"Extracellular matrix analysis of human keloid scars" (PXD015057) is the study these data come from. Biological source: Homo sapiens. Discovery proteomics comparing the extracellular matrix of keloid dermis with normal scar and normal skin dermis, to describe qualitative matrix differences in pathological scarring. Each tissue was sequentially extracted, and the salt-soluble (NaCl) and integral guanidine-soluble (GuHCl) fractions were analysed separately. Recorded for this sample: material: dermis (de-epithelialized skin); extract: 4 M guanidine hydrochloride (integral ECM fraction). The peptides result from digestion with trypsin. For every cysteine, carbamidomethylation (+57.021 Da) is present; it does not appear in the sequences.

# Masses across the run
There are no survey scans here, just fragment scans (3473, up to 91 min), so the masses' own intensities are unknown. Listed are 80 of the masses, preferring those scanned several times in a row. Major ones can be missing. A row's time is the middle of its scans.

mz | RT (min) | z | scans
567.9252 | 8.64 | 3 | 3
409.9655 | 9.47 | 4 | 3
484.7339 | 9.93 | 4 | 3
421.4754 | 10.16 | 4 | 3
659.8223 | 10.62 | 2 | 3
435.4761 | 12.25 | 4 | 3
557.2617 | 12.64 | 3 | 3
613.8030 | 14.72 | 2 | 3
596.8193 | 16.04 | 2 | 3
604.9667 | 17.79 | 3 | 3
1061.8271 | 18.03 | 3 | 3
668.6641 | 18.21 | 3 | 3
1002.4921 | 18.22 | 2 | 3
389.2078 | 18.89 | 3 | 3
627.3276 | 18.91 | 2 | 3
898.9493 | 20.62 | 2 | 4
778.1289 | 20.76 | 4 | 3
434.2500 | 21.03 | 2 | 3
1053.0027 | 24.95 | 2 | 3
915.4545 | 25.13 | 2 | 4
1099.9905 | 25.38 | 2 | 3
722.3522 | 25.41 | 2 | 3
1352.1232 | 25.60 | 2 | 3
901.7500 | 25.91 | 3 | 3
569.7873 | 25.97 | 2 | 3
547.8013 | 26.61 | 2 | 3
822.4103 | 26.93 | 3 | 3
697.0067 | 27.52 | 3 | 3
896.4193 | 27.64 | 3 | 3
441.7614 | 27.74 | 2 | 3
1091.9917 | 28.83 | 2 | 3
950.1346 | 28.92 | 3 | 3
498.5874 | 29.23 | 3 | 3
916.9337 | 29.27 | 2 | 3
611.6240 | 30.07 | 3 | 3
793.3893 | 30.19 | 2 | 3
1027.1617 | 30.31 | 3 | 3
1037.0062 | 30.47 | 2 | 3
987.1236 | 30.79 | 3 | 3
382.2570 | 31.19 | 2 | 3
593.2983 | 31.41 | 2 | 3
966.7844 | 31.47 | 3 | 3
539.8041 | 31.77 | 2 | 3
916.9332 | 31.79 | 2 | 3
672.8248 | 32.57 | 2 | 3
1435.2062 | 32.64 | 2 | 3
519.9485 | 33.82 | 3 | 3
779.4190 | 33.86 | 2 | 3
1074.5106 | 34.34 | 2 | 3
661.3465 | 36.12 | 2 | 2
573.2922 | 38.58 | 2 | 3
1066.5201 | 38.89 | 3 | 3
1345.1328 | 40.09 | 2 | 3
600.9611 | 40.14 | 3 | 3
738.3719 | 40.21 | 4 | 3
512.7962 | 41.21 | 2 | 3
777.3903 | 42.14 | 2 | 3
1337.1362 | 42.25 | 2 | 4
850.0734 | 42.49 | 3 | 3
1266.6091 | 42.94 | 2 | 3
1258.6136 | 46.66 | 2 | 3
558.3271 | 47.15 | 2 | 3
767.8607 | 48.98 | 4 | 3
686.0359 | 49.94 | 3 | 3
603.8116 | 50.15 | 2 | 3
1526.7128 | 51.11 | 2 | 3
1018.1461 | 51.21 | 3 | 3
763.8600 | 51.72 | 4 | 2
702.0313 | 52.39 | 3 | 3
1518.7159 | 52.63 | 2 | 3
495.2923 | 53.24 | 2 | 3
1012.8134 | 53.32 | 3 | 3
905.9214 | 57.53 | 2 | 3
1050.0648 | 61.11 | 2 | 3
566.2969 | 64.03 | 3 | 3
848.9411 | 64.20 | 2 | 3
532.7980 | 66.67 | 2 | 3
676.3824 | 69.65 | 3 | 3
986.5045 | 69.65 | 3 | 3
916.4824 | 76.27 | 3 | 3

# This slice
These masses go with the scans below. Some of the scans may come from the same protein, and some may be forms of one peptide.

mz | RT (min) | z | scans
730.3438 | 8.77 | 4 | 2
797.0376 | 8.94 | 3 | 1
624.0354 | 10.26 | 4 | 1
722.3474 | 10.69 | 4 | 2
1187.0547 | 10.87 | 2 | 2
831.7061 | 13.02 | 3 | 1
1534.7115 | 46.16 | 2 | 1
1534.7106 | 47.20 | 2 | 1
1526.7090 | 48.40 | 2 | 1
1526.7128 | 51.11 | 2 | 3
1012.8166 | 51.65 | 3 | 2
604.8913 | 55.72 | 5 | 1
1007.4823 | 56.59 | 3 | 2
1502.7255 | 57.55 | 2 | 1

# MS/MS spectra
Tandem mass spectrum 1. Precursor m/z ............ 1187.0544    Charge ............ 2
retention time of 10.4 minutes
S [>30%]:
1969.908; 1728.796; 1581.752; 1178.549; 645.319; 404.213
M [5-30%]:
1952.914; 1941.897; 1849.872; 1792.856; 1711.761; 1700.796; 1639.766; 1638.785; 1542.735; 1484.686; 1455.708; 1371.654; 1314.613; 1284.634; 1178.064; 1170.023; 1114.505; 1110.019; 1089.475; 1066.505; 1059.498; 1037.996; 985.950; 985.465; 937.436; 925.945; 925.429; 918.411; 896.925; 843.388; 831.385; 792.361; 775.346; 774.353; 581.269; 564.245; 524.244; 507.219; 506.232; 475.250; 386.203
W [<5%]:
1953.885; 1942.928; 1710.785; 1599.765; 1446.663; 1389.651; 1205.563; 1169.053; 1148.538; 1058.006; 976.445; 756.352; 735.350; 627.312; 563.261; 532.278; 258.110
Likeliest peptide: GPSGPQGPGGPP(+15.99)GPKGNSGEP(+15.99)GAP(+15.99)GSK
Confidence in the match: favoured
Fragment ions: 258.11 [int. P(+15.99)GS]; 386.20 [y4-H2O]; 404.21 [y4]; 475.25 [y5]; 506.23 [b6-H2O]; 507.22 [b6-NH3]; 524.24 [b6]; 532.28 [y6]; 563.26 [b7-H2O]; 564.25 [b7-NH3]; 581.27 [b7]; 627.31 [y7-H2O]; 645.32 [y7]; 735.35 [b9]; 756.35 [y8-H2O]; 774.35 [y8]; 775.35 [b10-NH3]; 792.36 [b10]; 831.39 [y9]; 896.93 [y20++]; 918.41 [y10]; 925.43 [y21++]; 976.45 [b23-H2O++]; 985.47 [b23++]; 1038.00 [y23++]; 1058.01 [y24-NH3++]; 1059.50 [b13]; 1066.51 [y24++]; 1089.48 [y12]; 1110.02 [y25++]; 1178.06 [p-H2O++]; 1178.55 [p-NH3++]; 1284.63 [b15]; 1314.61 [y14]; 1371.65 [y15]; 1455.71 [b17]; 1484.69 [y16]; 1542.74 [b18]; 1581.75 [y17]; 1599.77 [b19]; 1638.79 [y18]; 1700.80 [a20]; 1710.79 [b20-H2O]; 1711.76 [b20-NH3]; 1728.80 [b20]; 1792.86 [y20]; 1849.87 [y21]; 1941.90 [a23]; 1969.91 [b23]

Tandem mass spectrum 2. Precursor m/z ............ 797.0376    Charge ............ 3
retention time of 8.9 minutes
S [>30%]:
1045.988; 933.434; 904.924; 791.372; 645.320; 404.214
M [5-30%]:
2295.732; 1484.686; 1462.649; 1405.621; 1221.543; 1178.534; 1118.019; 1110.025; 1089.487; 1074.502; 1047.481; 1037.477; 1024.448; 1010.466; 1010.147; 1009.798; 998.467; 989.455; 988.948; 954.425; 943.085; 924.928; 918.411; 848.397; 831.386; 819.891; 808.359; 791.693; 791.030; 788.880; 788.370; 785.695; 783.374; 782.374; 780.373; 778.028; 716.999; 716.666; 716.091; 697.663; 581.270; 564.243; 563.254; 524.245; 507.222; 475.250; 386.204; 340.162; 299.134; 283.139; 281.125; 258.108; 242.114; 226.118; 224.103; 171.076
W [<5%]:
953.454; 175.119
Likeliest peptide: GPSGPQGP(+15.99)GGPP(+15.99)GPKGNSGEP(+15.99)GAP(+15.99)GSK
Confidence in the match: favoured
Fragment ions: 171.08 [int. GP(+15.99)]; 224.10 [b3-H2O]; 226.12 [int. PQ]; 242.11 [b3]; 258.11 [int. P(+15.99)GS]; 281.13 [b4-H2O]; 283.14 [int. GPQ]; 299.13 [b4]; 340.16 [int. GPQG]; 386.20 [y4-H2O]; 404.21 [y4]; 475.25 [y5]; 507.22 [b6-NH3]; 524.25 [b6]; 563.25 [b7-H2O]; 564.24 [b7-NH3]; 581.27 [b7]; 645.32 [y7]; 716.67 [y24+++]; 717.00 [y24+++ isotope]; 778.03 [y26+++]; 782.37 [y17-H2O++]; 791.03 [p-H2O+++]; 791.37 [y17++]; 808.36 [b10]; 819.89 [y18++]; 831.39 [y9]; 848.40 [y19++]; 904.92 [y20++]; 918.41 [y10]; 924.93 [y21-NH3++]; 933.43 [y21++]; 988.95 [y22-NH3++]; 989.46 [y22-NH3++ isotope]; 1037.48 [y23-NH3++]; 1045.99 [y23++]; 1074.50 [y24++]; 1089.49 [y12]; 1118.02 [y25++]; 1484.69 [y16]

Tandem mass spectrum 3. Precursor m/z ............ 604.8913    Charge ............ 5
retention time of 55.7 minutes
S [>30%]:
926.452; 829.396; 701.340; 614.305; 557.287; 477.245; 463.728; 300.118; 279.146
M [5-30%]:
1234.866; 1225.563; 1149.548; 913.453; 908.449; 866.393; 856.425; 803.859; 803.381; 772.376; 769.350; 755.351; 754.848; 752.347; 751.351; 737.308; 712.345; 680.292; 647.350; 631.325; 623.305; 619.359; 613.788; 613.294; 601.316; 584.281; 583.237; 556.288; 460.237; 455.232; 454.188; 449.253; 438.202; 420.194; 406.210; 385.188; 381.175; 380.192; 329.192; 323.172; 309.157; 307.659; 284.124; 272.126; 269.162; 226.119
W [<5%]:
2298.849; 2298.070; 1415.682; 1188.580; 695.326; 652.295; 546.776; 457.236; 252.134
Likeliest peptide: GLPGPPGAPGPQGFQGPPGEP(+15.99)GEPGASGPMGPR
Confidence in the match: uncertain
Fragment ions: 226.12 [int. PQ]; 252.13 [int. PGP]; 279.15 [y5++]; 284.12 [int. PGE]; 300.12 [int. GEP(+15.99)]; 307.66 [y6++]; 309.16 [int. GPPG]; 323.17 [int. PPGA]; 329.19 [y3]; 380.19 [int. PGPQ]; 381.18 [int. PPGE]; 406.21 [int. PGPPG]; 460.24 [y4]; 463.73 [y10++]; 477.25 [int. PGPPGA]; 557.29 [y5]; 583.24 [int. PGEP(+15.99)GE]; 584.28 [int. PGPQGF]; 613.29 [y13++]; 614.31 [y6]; 619.36 [a8]; 647.35 [b8]; 701.34 [y7]; 754.85 [y16++]; 755.35 [y8-NH3]; 772.38 [y8]; 803.38 [y17++]; 829.40 [y9]; 908.45 [y10-H2O]; 926.45 [y10]; 1225.56 [y13]; 1415.68 [b16]

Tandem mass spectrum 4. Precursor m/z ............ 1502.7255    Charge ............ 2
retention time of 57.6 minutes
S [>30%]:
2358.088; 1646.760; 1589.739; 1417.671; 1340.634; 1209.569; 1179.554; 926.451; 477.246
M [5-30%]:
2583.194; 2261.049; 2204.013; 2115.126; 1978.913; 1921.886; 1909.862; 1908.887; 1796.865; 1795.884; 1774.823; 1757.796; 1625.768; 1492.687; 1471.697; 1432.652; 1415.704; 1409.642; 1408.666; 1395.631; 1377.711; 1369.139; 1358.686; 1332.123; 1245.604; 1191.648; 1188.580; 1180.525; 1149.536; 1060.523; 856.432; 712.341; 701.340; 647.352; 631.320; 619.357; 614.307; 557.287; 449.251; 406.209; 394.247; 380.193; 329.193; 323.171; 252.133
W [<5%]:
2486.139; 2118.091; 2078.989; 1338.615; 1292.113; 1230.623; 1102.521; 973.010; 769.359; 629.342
Likeliest peptide: GLPGPPGAPGPQGFQGPPGEPGEPGASGPMGPR
Confidence in the match: secure
Fragment ions: 252.13 [int. PGP]; 323.17 [int. PPGA]; 329.19 [y3]; 380.19 [int. PGPQ]; 406.21 [int. PGPPG]; 477.25 [int. PGPPGA]; 557.29 [y5]; 614.31 [y6]; 619.36 [a8]; 629.34 [b8-H2O]; 647.35 [b8]; 701.34 [y7]; 926.45 [y10]; 1102.52 [y23++]; 1179.55 [y25++]; 1209.57 [y13]; 1230.62 [b14]; 1292.11 [y28++]; 1332.12 [y29-NH3++]; 1338.62 [y14]; 1340.63 [y29++]; 1358.69 [b15]; 1369.14 [y30++]; 1395.63 [y15]; 1408.67 [y31-H2O++]; 1415.70 [b16]; 1417.67 [y31++]; 1492.69 [y16]; 1589.74 [y17]; 1646.76 [y18]; 1757.80 [y19-NH3]; 1774.82 [y19]; 1795.88 [b20]; 1921.89 [y20]; 1978.91 [y21]; 2078.99 [b23]; 2204.01 [y23]; 2261.05 [y24]; 2358.09 [y25]; 2486.14 [y27]; 2583.19 [y28]

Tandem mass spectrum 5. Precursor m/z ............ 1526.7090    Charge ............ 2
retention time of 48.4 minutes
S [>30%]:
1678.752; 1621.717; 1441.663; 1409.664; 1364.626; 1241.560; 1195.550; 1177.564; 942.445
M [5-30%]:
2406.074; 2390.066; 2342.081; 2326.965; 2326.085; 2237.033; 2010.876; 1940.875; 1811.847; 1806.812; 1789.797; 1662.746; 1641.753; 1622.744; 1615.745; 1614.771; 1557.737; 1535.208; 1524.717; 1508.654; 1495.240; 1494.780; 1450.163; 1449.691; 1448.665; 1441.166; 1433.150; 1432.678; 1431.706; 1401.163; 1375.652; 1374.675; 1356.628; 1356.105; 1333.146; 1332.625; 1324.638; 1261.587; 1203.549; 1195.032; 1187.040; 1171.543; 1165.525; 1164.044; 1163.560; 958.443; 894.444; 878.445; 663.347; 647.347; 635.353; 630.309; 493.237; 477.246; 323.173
Likeliest peptide: GLP(+15.99)GPPGAPGPQGFQGPPGEP(+15.99)GEPGASGPM(+15.99)GPR
Confidence in the match: outside chance
Competing matches: GLPGPP(+15.99)GAPGPQGFQGPPGEP(+15.99)GEPGASGPM(+15.99)GPR [outside chance]
Fragment ions (first sequence): 323.17 [b4-H2O]; 477.25 [int. PPGAPG]; 493.24 [int. P(+15.99)GPPGA]; 630.31 [y6]; 635.35 [a8]; 663.35 [b8]; 878.45 [y10-CH4SO]; 942.45 [y10]; 1177.56 [y13-CH4SO]; 1187.04 [y25-NH3++]; 1195.55 [y25++]; 1241.56 [y13]; 1324.64 [y29-CH4SO++]; 1356.63 [y29++]; 1374.68 [b15]; 1409.66 [y31-CH4SO++]; 1431.71 [b16]; 1432.68 [y31-H2O++]; 1433.15 [y31-NH3++]; 1441.66 [y31++]; 1557.74 [y17-CH4SO]; 1621.72 [y17]; 1678.75 [y18]; 1789.80 [y19-NH3]; 1806.81 [y19]; 1811.85 [b20]; 2010.88 [y21]; 2326.09 [y25-CH4SO]; 2390.07 [y25]; 2406.07 [b27-NH3]

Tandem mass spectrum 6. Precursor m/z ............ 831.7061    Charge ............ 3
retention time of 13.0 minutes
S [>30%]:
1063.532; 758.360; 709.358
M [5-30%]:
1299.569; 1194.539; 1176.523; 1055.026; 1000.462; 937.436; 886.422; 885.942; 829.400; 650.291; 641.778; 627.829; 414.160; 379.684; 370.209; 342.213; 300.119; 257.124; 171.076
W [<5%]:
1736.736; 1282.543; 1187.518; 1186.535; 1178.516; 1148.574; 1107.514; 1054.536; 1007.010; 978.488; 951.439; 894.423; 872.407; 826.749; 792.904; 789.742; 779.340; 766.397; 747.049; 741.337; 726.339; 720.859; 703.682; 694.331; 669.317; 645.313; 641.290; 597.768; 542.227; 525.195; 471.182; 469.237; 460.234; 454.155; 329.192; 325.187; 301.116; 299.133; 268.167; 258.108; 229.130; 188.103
Likeliest peptide: GDAGPAGPKGEP(+15.99)GSP(+15.99)GENGAP(+15.99)GQMGPR
Confidence in the match: outside chance
Fragment ions: 171.08 [int. P(+15.99)G]; 258.11 [int. P(+15.99)GS]; 299.13 [int. P(+15.99)GQ]; 300.12 [int. GEP(+15.99)]; 301.12 [b4]; 329.19 [y3]; 379.68 [y7++]; 414.16 [int. P(+15.99)GEN]; 460.23 [y4]; 471.18 [int. P(+15.99)GENG]; 597.77 [b14++]; 641.29 [y13-H2O++]; 641.78 [y13-NH3++]; 645.31 [y6]; 650.29 [y13++]; 741.34 [y7-NH3]; 758.36 [y7]; 829.40 [y8]; 886.42 [y9]; 937.44 [b11]; 1000.46 [y10]; 1107.51 [b13]; 1176.52 [b14-H2O]; 1186.54 [y12]; 1194.54 [b14]; 1282.54 [y13-NH3]; 1299.57 [y13]

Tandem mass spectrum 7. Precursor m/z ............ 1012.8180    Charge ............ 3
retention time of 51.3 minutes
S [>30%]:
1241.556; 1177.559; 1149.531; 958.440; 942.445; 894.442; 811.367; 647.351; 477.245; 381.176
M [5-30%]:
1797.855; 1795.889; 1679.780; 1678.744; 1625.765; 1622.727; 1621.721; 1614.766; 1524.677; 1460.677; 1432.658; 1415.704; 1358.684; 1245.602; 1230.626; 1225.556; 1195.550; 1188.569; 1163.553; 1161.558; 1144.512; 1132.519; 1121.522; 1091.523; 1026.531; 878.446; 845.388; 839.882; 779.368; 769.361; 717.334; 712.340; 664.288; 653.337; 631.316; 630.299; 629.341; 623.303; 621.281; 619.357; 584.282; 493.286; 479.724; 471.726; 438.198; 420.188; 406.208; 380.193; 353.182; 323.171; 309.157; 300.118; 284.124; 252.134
Likeliest peptide: GLPGPPGAPGPQGFQGPPGEPGEP(+15.99)GASGPM(+15.99)GPR
Confidence in the match: outside chance
Competing matches: GLPGPPGAPGPQGFQGPPGEPGEP(+15.99)GASGP(+15.99)MGPR [outside chance]; GLPGPPGAPGPQGFQGPPGEPGEP(+15.99)GASGPMGP(+15.99)R [outside chance]
Fragment ions (first sequence): 252.13 [int. PGP]; 284.12 [int. PGE]; 300.12 [int. GEP(+15.99)]; 309.16 [int. GPPG]; 323.17 [int. PPGA]; 380.19 [int. PGPQ]; 381.18 [int. PPGE]; 406.21 [int. PGPPG]; 438.20 [int. PGEPG]; 477.25 [int. PGPPGA]; 479.72 [y10++]; 584.28 [int. PGPQGF]; 619.36 [a8]; 621.28 [y13++]; 629.34 [b8-H2O]; 630.30 [y6]; 647.35 [b8]; 653.34 [y7-CH4SO]; 717.33 [y7]; 779.37 [y17-CH4SO++]; 811.37 [y17++]; 839.88 [y18++]; 845.39 [y9]; 894.44 [y10-CH4SO]; 958.44 [y10]; 1026.53 [b12]; 1144.51 [y12]; 1177.56 [y13-CH4SO]; 1195.55 [y25++]; 1230.63 [b14]; 1241.56 [y13]; 1358.68 [b15]; 1415.70 [b16]; 1460.68 [y16-CH4SO]; 1524.68 [y16]; 1621.72 [y17]; 1622.73 [y17 isotope]; 1678.74 [y18]; 1795.89 [b20]

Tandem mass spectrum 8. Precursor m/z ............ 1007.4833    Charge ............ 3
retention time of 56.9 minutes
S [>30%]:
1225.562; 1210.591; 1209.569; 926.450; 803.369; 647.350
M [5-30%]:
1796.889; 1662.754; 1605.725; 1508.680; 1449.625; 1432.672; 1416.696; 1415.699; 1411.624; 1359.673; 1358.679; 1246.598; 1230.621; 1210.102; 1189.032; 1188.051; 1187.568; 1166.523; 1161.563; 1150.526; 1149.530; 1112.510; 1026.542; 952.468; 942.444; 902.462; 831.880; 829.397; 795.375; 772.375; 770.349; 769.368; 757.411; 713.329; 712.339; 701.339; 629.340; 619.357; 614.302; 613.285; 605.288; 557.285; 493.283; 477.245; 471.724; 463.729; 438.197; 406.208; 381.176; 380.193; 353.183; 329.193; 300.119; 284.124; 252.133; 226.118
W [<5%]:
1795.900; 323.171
Against scan 4, the neutral mass is about 15.99 Da heavier. Shared peaks include that scan's b14, b15, b16, y3, y5, y6, y7 and y10. Moved by the same mass: that scan's y13 to 1225.56, y15 to 1411.62, y16 to 1508.68, y17 to 1605.73, y18 to 1662.75.
Likeliest peptide: GLPGPPGAPGPQGFQGPPGEP(+15.99)GEPGASGPMGPR
Confidence in the match: probable
Fragment ions: 226.12 [int. PQ]; 252.13 [int. PGP]; 284.12 [int. PGE]; 300.12 [int. GEP(+15.99)]; 323.17 [int. PPGA]; 329.19 [y3]; 380.19 [int. PGPQ]; 381.18 [int. PPGE]; 406.21 [int. PGPPG]; 463.73 [y10++]; 477.25 [int. PGPPGA]; 557.29 [y5]; 613.29 [y13++]; 614.30 [y6]; 619.36 [a8]; 629.34 [b8-H2O]; 647.35 [b8]; 701.34 [y7]; 772.38 [y8]; 803.37 [y17++]; 829.40 [y9]; 831.88 [y18++]; 926.45 [y10]; 1026.54 [b12]; 1112.51 [y12]; 1225.56 [y13]; 1230.62 [b14]; 1358.68 [b15]; 1359.67 [b15 isotope]; 1411.62 [y15]; 1415.70 [b16]; 1416.70 [b16 isotope]; 1508.68 [y16]; 1605.73 [y17]; 1662.75 [y18]

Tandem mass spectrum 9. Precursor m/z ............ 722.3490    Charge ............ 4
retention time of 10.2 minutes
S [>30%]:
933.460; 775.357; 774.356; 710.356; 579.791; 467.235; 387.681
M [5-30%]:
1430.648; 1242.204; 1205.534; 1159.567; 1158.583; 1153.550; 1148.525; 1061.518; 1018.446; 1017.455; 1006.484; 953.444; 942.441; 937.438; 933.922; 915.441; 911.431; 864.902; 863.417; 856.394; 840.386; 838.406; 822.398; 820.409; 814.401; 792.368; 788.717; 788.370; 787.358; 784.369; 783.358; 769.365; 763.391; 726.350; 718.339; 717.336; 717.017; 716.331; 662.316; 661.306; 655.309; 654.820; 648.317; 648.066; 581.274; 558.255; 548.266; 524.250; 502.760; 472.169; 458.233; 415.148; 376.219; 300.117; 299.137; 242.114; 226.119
Likeliest peptide: GPSGPQGPGGPP(+15.99)GPKGNSGEPGAP(+15.99)GSKGDTGAK
Confidence in the match: outside chance
Fragment ions: 226.12 [int. PQ]; 242.11 [b3]; 299.14 [b4]; 376.22 [y4]; 458.23 [y10-H2O++]; 467.24 [y10++]; 502.76 [y11++]; 524.25 [b6]; 548.27 [y6]; 558.26 [int. P(+15.99)GSKGD]; 579.79 [y13++]; 581.27 [b7]; 661.31 [b8-NH3]; 662.32 [b16-H2O++]; 716.33 [y16++]; 717.34 [b9-H2O]; 763.39 [y8]; 769.37 [y26+++]; 774.36 [b10-H2O]; 788.37 [y27+++]; 792.37 [b10]; 820.41 [y9]; 856.39 [b20-NH3++]; 863.42 [y29+++]; 864.90 [b20++]; 911.43 [y31+++]; 915.44 [y10-H2O]; 933.46 [y10]; 1061.52 [y12]; 1153.55 [y26++]; 1158.58 [y13]

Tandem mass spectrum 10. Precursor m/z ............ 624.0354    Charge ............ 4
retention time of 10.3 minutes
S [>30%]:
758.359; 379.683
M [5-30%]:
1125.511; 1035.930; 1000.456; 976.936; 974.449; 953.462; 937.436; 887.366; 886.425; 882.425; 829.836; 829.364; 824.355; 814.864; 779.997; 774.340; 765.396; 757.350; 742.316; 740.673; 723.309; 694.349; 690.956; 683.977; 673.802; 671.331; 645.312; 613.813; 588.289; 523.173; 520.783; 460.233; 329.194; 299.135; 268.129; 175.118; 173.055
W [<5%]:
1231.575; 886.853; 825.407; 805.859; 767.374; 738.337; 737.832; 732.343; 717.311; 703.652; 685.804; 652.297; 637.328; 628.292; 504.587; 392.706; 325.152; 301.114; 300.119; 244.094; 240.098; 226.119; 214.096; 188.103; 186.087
Likeliest peptide: GDAGPAGPKGEP(+15.99)GSP(+15.99)GENGAP(+15.99)GQMGPR
Confidence in the match: outside chance
Fragment ions: 173.06 [b2]; 175.12 [y1]; 186.09 [int. GQ]; 226.12 [int. AGP]; 244.09 [b3]; 299.14 [int. P(+15.99)GQ]; 300.12 [int. GEP(+15.99)]; 301.11 [b4]; 329.19 [y3]; 379.68 [y7++]; 460.23 [y4]; 588.29 [y5]; 628.29 [y6-NH3]; 645.31 [y6]; 673.80 [b16-H2O++]; 758.36 [y7]; 886.43 [y9]; 937.44 [b11]; 1000.46 [y10]; 1125.51 [y24++]

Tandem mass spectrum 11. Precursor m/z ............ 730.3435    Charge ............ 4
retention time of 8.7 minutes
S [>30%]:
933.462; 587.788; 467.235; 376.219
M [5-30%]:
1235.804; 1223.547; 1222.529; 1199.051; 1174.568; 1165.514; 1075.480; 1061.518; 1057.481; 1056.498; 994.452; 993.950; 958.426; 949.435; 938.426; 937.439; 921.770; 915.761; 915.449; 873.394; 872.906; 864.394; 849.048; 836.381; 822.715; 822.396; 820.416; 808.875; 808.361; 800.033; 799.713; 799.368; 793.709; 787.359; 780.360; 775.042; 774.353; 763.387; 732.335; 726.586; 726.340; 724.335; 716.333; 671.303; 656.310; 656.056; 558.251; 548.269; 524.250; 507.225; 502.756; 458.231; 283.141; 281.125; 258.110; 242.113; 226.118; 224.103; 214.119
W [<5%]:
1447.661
Likeliest peptide: GPSGPQGP(+15.99)GGPP(+15.99)GPKGNSGEP(+15.99)GAP(+15.99)GSKGDTGAK
Confidence in the match: outside chance
Fragment ions: 214.12 [a3]; 224.10 [b3-H2O]; 226.12 [int. PQ]; 242.11 [b3]; 258.11 [int. P(+15.99)GS]; 281.13 [b4-H2O]; 283.14 [int. GPQ]; 376.22 [y4]; 458.23 [y10-H2O++]; 467.24 [y10++]; 502.76 [y11++]; 507.23 [b6-NH3]; 524.25 [b6]; 548.27 [y6]; 558.25 [int. P(+15.99)GSKGD]; 587.79 [y13++]; 724.34 [y16++]; 763.39 [y8]; 780.36 [a10]; 799.37 [b19-H2O++]; 808.36 [b10]; 820.42 [y9]; 864.39 [b20-NH3++]; 872.91 [b20++]; 915.45 [y10-H2O]; 933.46 [y10]; 1057.48 [b13-H2O]; 1061.52 [y12]; 1075.48 [b13]; 1174.57 [y13]; 1447.66 [y16]

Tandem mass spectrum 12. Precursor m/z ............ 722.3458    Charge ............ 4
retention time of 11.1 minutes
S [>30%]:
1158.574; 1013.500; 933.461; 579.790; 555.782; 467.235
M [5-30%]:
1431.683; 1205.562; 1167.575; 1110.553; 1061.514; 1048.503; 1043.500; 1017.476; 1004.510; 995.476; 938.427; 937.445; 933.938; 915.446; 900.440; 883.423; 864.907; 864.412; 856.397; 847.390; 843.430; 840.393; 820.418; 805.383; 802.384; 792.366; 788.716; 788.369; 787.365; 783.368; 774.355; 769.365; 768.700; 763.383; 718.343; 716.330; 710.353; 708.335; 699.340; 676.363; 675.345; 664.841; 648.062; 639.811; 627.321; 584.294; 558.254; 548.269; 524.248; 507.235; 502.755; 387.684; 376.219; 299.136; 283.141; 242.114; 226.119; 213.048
Likeliest peptide: GPSGPQGPGGPP(+15.99)GPKGNSGEPGAP(+15.99)GSKGDTGAK
Confidence in the match: favoured
Competing matches: GPSGPQGPGGPPGP(+15.99)KGNSGEPGAP(+15.99)GSKGDTGAK [outside chance]
Fragment ions (first sequence): 226.12 [int. PQ]; 242.11 [b3]; 283.14 [int. GPQ]; 299.14 [b4]; 376.22 [y4]; 467.24 [y10++]; 502.76 [y11++]; 524.25 [b6]; 548.27 [y6]; 558.25 [int. P(+15.99)GSKGD]; 579.79 [y13++]; 676.36 [y7]; 716.33 [y16++]; 769.37 [y26+++]; 774.36 [b10-H2O]; 788.37 [y27+++]; 792.37 [b10]; 820.42 [y9]; 856.40 [b20-NH3++]; 864.91 [b20++]; 915.45 [y10-H2O]; 933.46 [y10]; 933.94 [y21-H2O++]; 1004.51 [y11]; 1043.50 [y12-H2O]; 1061.51 [y12]; 1158.57 [y13]; 1431.68 [y16]

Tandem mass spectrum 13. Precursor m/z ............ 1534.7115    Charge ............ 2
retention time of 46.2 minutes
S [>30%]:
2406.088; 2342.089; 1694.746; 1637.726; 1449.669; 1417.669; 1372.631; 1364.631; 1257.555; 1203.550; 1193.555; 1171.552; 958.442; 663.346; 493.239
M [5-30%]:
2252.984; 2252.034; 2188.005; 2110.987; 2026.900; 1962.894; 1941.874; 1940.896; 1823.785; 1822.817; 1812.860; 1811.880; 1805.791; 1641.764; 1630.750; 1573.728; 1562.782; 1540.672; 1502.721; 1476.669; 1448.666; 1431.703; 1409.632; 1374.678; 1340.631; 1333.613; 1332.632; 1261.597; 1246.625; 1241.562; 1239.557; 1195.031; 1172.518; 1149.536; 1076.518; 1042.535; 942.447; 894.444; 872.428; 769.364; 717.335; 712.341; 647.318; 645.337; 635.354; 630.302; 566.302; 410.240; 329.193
Likeliest peptide: GLP(+15.99)GPPGAPGPQGFQGPPGEP(+15.99)GEP(+15.99)GASGP(+15.99)MGPR
Confidence in the match: outside chance
Competing matches: GLPGPP(+15.99)GAPGPQGFQGPPGEP(+15.99)GEP(+15.99)GASGP(+15.99)MGPR [outside chance]; GLP(+15.99)GPPGAPGPQGFQGPPGEP(+15.99)GEP(+15.99)GASGPM(+15.99)GPR [outside chance]
Fragment ions (first sequence): 329.19 [y3]; 493.24 [int. P(+15.99)GPPGA]; 630.30 [y6]; 635.35 [a8]; 645.34 [b8-H2O]; 663.35 [b8]; 717.34 [y7]; 958.44 [y10]; 1042.54 [b12]; 1195.03 [y25-NH3++]; 1203.55 [y25++]; 1239.56 [y13-H2O]; 1246.63 [b14]; 1257.56 [y13]; 1364.63 [y29++]; 1374.68 [b15]; 1431.70 [b16]; 1449.67 [y31++]; 1540.67 [y16]; 1637.73 [y17]; 1694.75 [y18]; 1805.79 [y19-NH3]; 1811.88 [b20]; 1822.82 [y19]; 2026.90 [y21]; 2110.99 [b23]; 2252.03 [y23]; 2406.09 [y25]

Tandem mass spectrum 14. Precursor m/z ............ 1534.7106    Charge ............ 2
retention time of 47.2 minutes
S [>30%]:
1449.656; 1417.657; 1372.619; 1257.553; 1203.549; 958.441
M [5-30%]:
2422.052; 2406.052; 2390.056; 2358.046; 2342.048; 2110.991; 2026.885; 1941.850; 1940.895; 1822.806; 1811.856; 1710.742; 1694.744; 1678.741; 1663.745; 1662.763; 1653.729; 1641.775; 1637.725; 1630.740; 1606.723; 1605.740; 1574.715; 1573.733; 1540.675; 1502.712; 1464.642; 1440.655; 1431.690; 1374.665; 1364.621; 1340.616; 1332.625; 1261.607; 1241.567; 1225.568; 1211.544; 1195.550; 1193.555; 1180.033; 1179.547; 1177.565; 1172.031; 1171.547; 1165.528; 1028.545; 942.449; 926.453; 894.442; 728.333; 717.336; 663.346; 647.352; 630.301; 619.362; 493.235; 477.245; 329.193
Likeliest peptide: GLPGPPGAP(+15.99)GPQGFQGPPGEP(+15.99)GEP(+15.99)GASGP(+15.99)MGPR
Confidence in the match: outside chance
Competing matches: GLPGPPGAP(+15.99)GPQGFQGPPGEP(+15.99)GEP(+15.99)GASGPM(+15.99)GPR [outside chance]; GLPGPP(+15.99)GAPGPQGFQGPPGEP(+15.99)GEP(+15.99)GASGP(+15.99)MGPR [outside chance]; GLP(+15.99)GPPGAPGPQGFQGPPGEP(+15.99)GEP(+15.99)GASGP(+15.99)MGPR [outside chance]
Fragment ions (first sequence): 329.19 [y3]; 477.25 [int. PGPPGA]; 630.30 [y6]; 647.35 [b8]; 717.34 [y7]; 958.44 [y10]; 1211.54 [y25++]; 1257.55 [y13]; 1372.62 [y29++]; 1374.67 [b15]; 1431.69 [b16]; 1440.66 [y31-H2O++]; 1449.66 [y31++]; 1540.68 [y16]; 1637.73 [y17]; 1694.74 [y18]; 1811.86 [b20]; 1822.81 [y19]; 2026.89 [y21]; 2110.99 [b23]; 2422.05 [y25]

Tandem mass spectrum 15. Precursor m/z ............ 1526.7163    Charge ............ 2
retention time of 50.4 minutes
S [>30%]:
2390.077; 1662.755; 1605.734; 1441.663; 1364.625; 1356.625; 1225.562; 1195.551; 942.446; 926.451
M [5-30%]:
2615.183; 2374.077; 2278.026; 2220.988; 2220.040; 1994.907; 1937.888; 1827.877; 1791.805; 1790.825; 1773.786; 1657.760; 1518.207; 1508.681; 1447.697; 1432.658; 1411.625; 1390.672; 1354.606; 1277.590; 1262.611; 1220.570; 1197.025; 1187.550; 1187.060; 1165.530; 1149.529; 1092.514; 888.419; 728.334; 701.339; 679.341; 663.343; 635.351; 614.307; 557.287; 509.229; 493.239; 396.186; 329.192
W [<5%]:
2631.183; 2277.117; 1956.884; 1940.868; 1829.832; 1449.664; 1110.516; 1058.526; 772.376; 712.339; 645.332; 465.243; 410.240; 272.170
Likeliest peptide: GLPGPP(+15.99)GAP(+15.99)GPQGFQGPPGEPGEP(+15.99)GASGPMGPR
Confidence in the match: outside chance
Competing matches: GLP(+15.99)GPPGAP(+15.99)GPQGFQGPPGEPGEP(+15.99)GASGPMGPR [outside chance]; GLP(+15.99)GPPGAP(+15.99)GPQGFQGPPGEP(+15.99)GEPGASGPMGPR [outside chance]
Fragment ions (first sequence): 272.17 [y2]; 329.19 [y3]; 396.19 [int. P(+15.99)GPQ]; 493.24 [int. PGPP(+15.99)GA]; 557.29 [y5]; 614.31 [y6]; 635.35 [a8]; 645.33 [b8-H2O]; 663.34 [b8]; 701.34 [y7]; 772.38 [y8]; 942.45 [y10]; 1058.53 [b12]; 1110.52 [y23++]; 1195.55 [y25++]; 1225.56 [y13]; 1262.61 [b14]; 1354.61 [y14]; 1364.63 [y29++]; 1390.67 [b15]; 1411.63 [y15]; 1432.66 [y31-H2O++]; 1441.66 [y31++]; 1447.70 [b16]; 1508.68 [y16]; 1518.21 [p-NH3++]; 1605.73 [y17]; 1662.76 [y18]; 1773.79 [y19-NH3]; 1790.83 [y19]; 1827.88 [b20]; 1937.89 [y20]; 1994.91 [y21]; 2390.08 [y25]; 2631.18 [y28]

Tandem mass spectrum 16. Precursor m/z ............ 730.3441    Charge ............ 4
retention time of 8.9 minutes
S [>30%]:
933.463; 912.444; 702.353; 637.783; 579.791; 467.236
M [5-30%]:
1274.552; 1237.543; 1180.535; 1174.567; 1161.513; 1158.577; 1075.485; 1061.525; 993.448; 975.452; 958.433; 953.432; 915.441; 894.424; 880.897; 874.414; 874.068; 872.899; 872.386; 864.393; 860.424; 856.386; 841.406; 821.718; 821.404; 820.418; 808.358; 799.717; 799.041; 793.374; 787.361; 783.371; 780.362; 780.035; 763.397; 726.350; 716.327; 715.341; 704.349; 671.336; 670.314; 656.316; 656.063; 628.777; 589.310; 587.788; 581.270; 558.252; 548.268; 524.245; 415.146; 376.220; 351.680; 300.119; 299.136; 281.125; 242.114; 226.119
Likeliest peptide: GPSGPQGP(+15.99)GGPP(+15.99)GP(+15.99)KGNSGEPGAP(+15.99)GSKGDTGAK
Confidence in the match: outside chance
Competing matches: GPSGPQGP(+15.99)GGPP(+15.99)GPKGNSGEP(+15.99)GAP(+15.99)GSKGDTGAK [outside chance]; GPSGPQGP(+15.99)GGP(+15.99)P(+15.99)GPKGNSGEPGAP(+15.99)GSKGDTGAK [outside chance]
Fragment ions (first sequence): 226.12 [int. PQ]; 242.11 [b3]; 281.13 [b4-H2O]; 299.14 [b4]; 376.22 [y4]; 467.24 [y10++]; 524.25 [b6]; 548.27 [y6]; 558.25 [int. P(+15.99)GSKGD]; 579.79 [y13++]; 581.27 [b7]; 763.40 [y8]; 780.04 [y26+++]; 780.36 [a10]; 799.04 [y27+++]; 808.36 [b10]; 820.42 [y9]; 872.39 [b20-NH3++]; 880.90 [b20++]; 933.46 [y10]; 993.45 [b23++]; 1061.53 [y12]; 1075.49 [b13]; 1158.58 [y13]

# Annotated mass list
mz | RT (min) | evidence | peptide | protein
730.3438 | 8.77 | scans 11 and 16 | GPSGPQGP(+15.99)GGPP(+15.99)GPKGNSGEP(+15.99)GAP(+15.99)GSKGDTGAK (only a guess) | COL1A1, if the peptide is right
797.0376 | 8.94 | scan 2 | GPSGPQGP(+15.99)GGPP(+15.99)GPKGNSGEP(+15.99)GAP(+15.99)GSK (uncertain) | COL1A1, if the peptide is right
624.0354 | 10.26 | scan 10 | GDAGPAGPKGEP(+15.99)GSP(+15.99)GENGAP(+15.99)GQMGPR (only a guess) | COL1A1, if the peptide is right
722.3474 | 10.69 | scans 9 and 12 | GPSGPQGPGGPP(+15.99)GPKGNSGEPGAP(+15.99)GSKGDTGAK (uncertain) | COL1A1, if the peptide is right
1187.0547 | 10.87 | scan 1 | GPSGPQGPGGPP(+15.99)GPKGNSGEP(+15.99)GAP(+15.99)GSK (uncertain) | COL1A1, if the peptide is right
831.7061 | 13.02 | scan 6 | GDAGPAGPKGEP(+15.99)GSP(+15.99)GENGAP(+15.99)GQMGPR (only a guess) | COL1A1, if the peptide is right
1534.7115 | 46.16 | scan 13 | GLP(+15.99)GPPGAPGPQGFQGPPGEP(+15.99)GEP(+15.99)GASGP(+15.99)MGPR (only a guess) | COL1A1, if the peptide is right
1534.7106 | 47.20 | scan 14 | GLPGPPGAP(+15.99)GPQGFQGPPGEP(+15.99)GEP(+15.99)GASGP(+15.99)MGPR (only a guess) | COL1A1, if the peptide is right
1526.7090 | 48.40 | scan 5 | GLP(+15.99)GPPGAPGPQGFQGPPGEP(+15.99)GEPGASGPM(+15.99)GPR (only a guess) | COL1A1, if the peptide is right
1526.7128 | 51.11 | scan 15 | GLPGPP(+15.99)GAP(+15.99)GPQGFQGPPGEPGEP(+15.99)GASGPMGPR (only a guess) | COL1A1, if the peptide is right
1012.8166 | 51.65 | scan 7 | GLPGPPGAPGPQGFQGPPGEPGEP(+15.99)GASGPM(+15.99)GPR (only a guess) | COL1A1, if the peptide is right
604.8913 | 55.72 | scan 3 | GLPGPPGAPGPQGFQGPPGEP(+15.99)GEPGASGPMGPR (only a guess) | COL1A1, if the peptide is right
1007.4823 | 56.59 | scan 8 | GLPGPPGAPGPQGFQGPPGEP(+15.99)GEPGASGPMGPR | COL1A1
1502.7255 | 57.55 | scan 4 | GLPGPPGAPGPQGFQGPPGEPGEPGASGPMGPR | COL1A1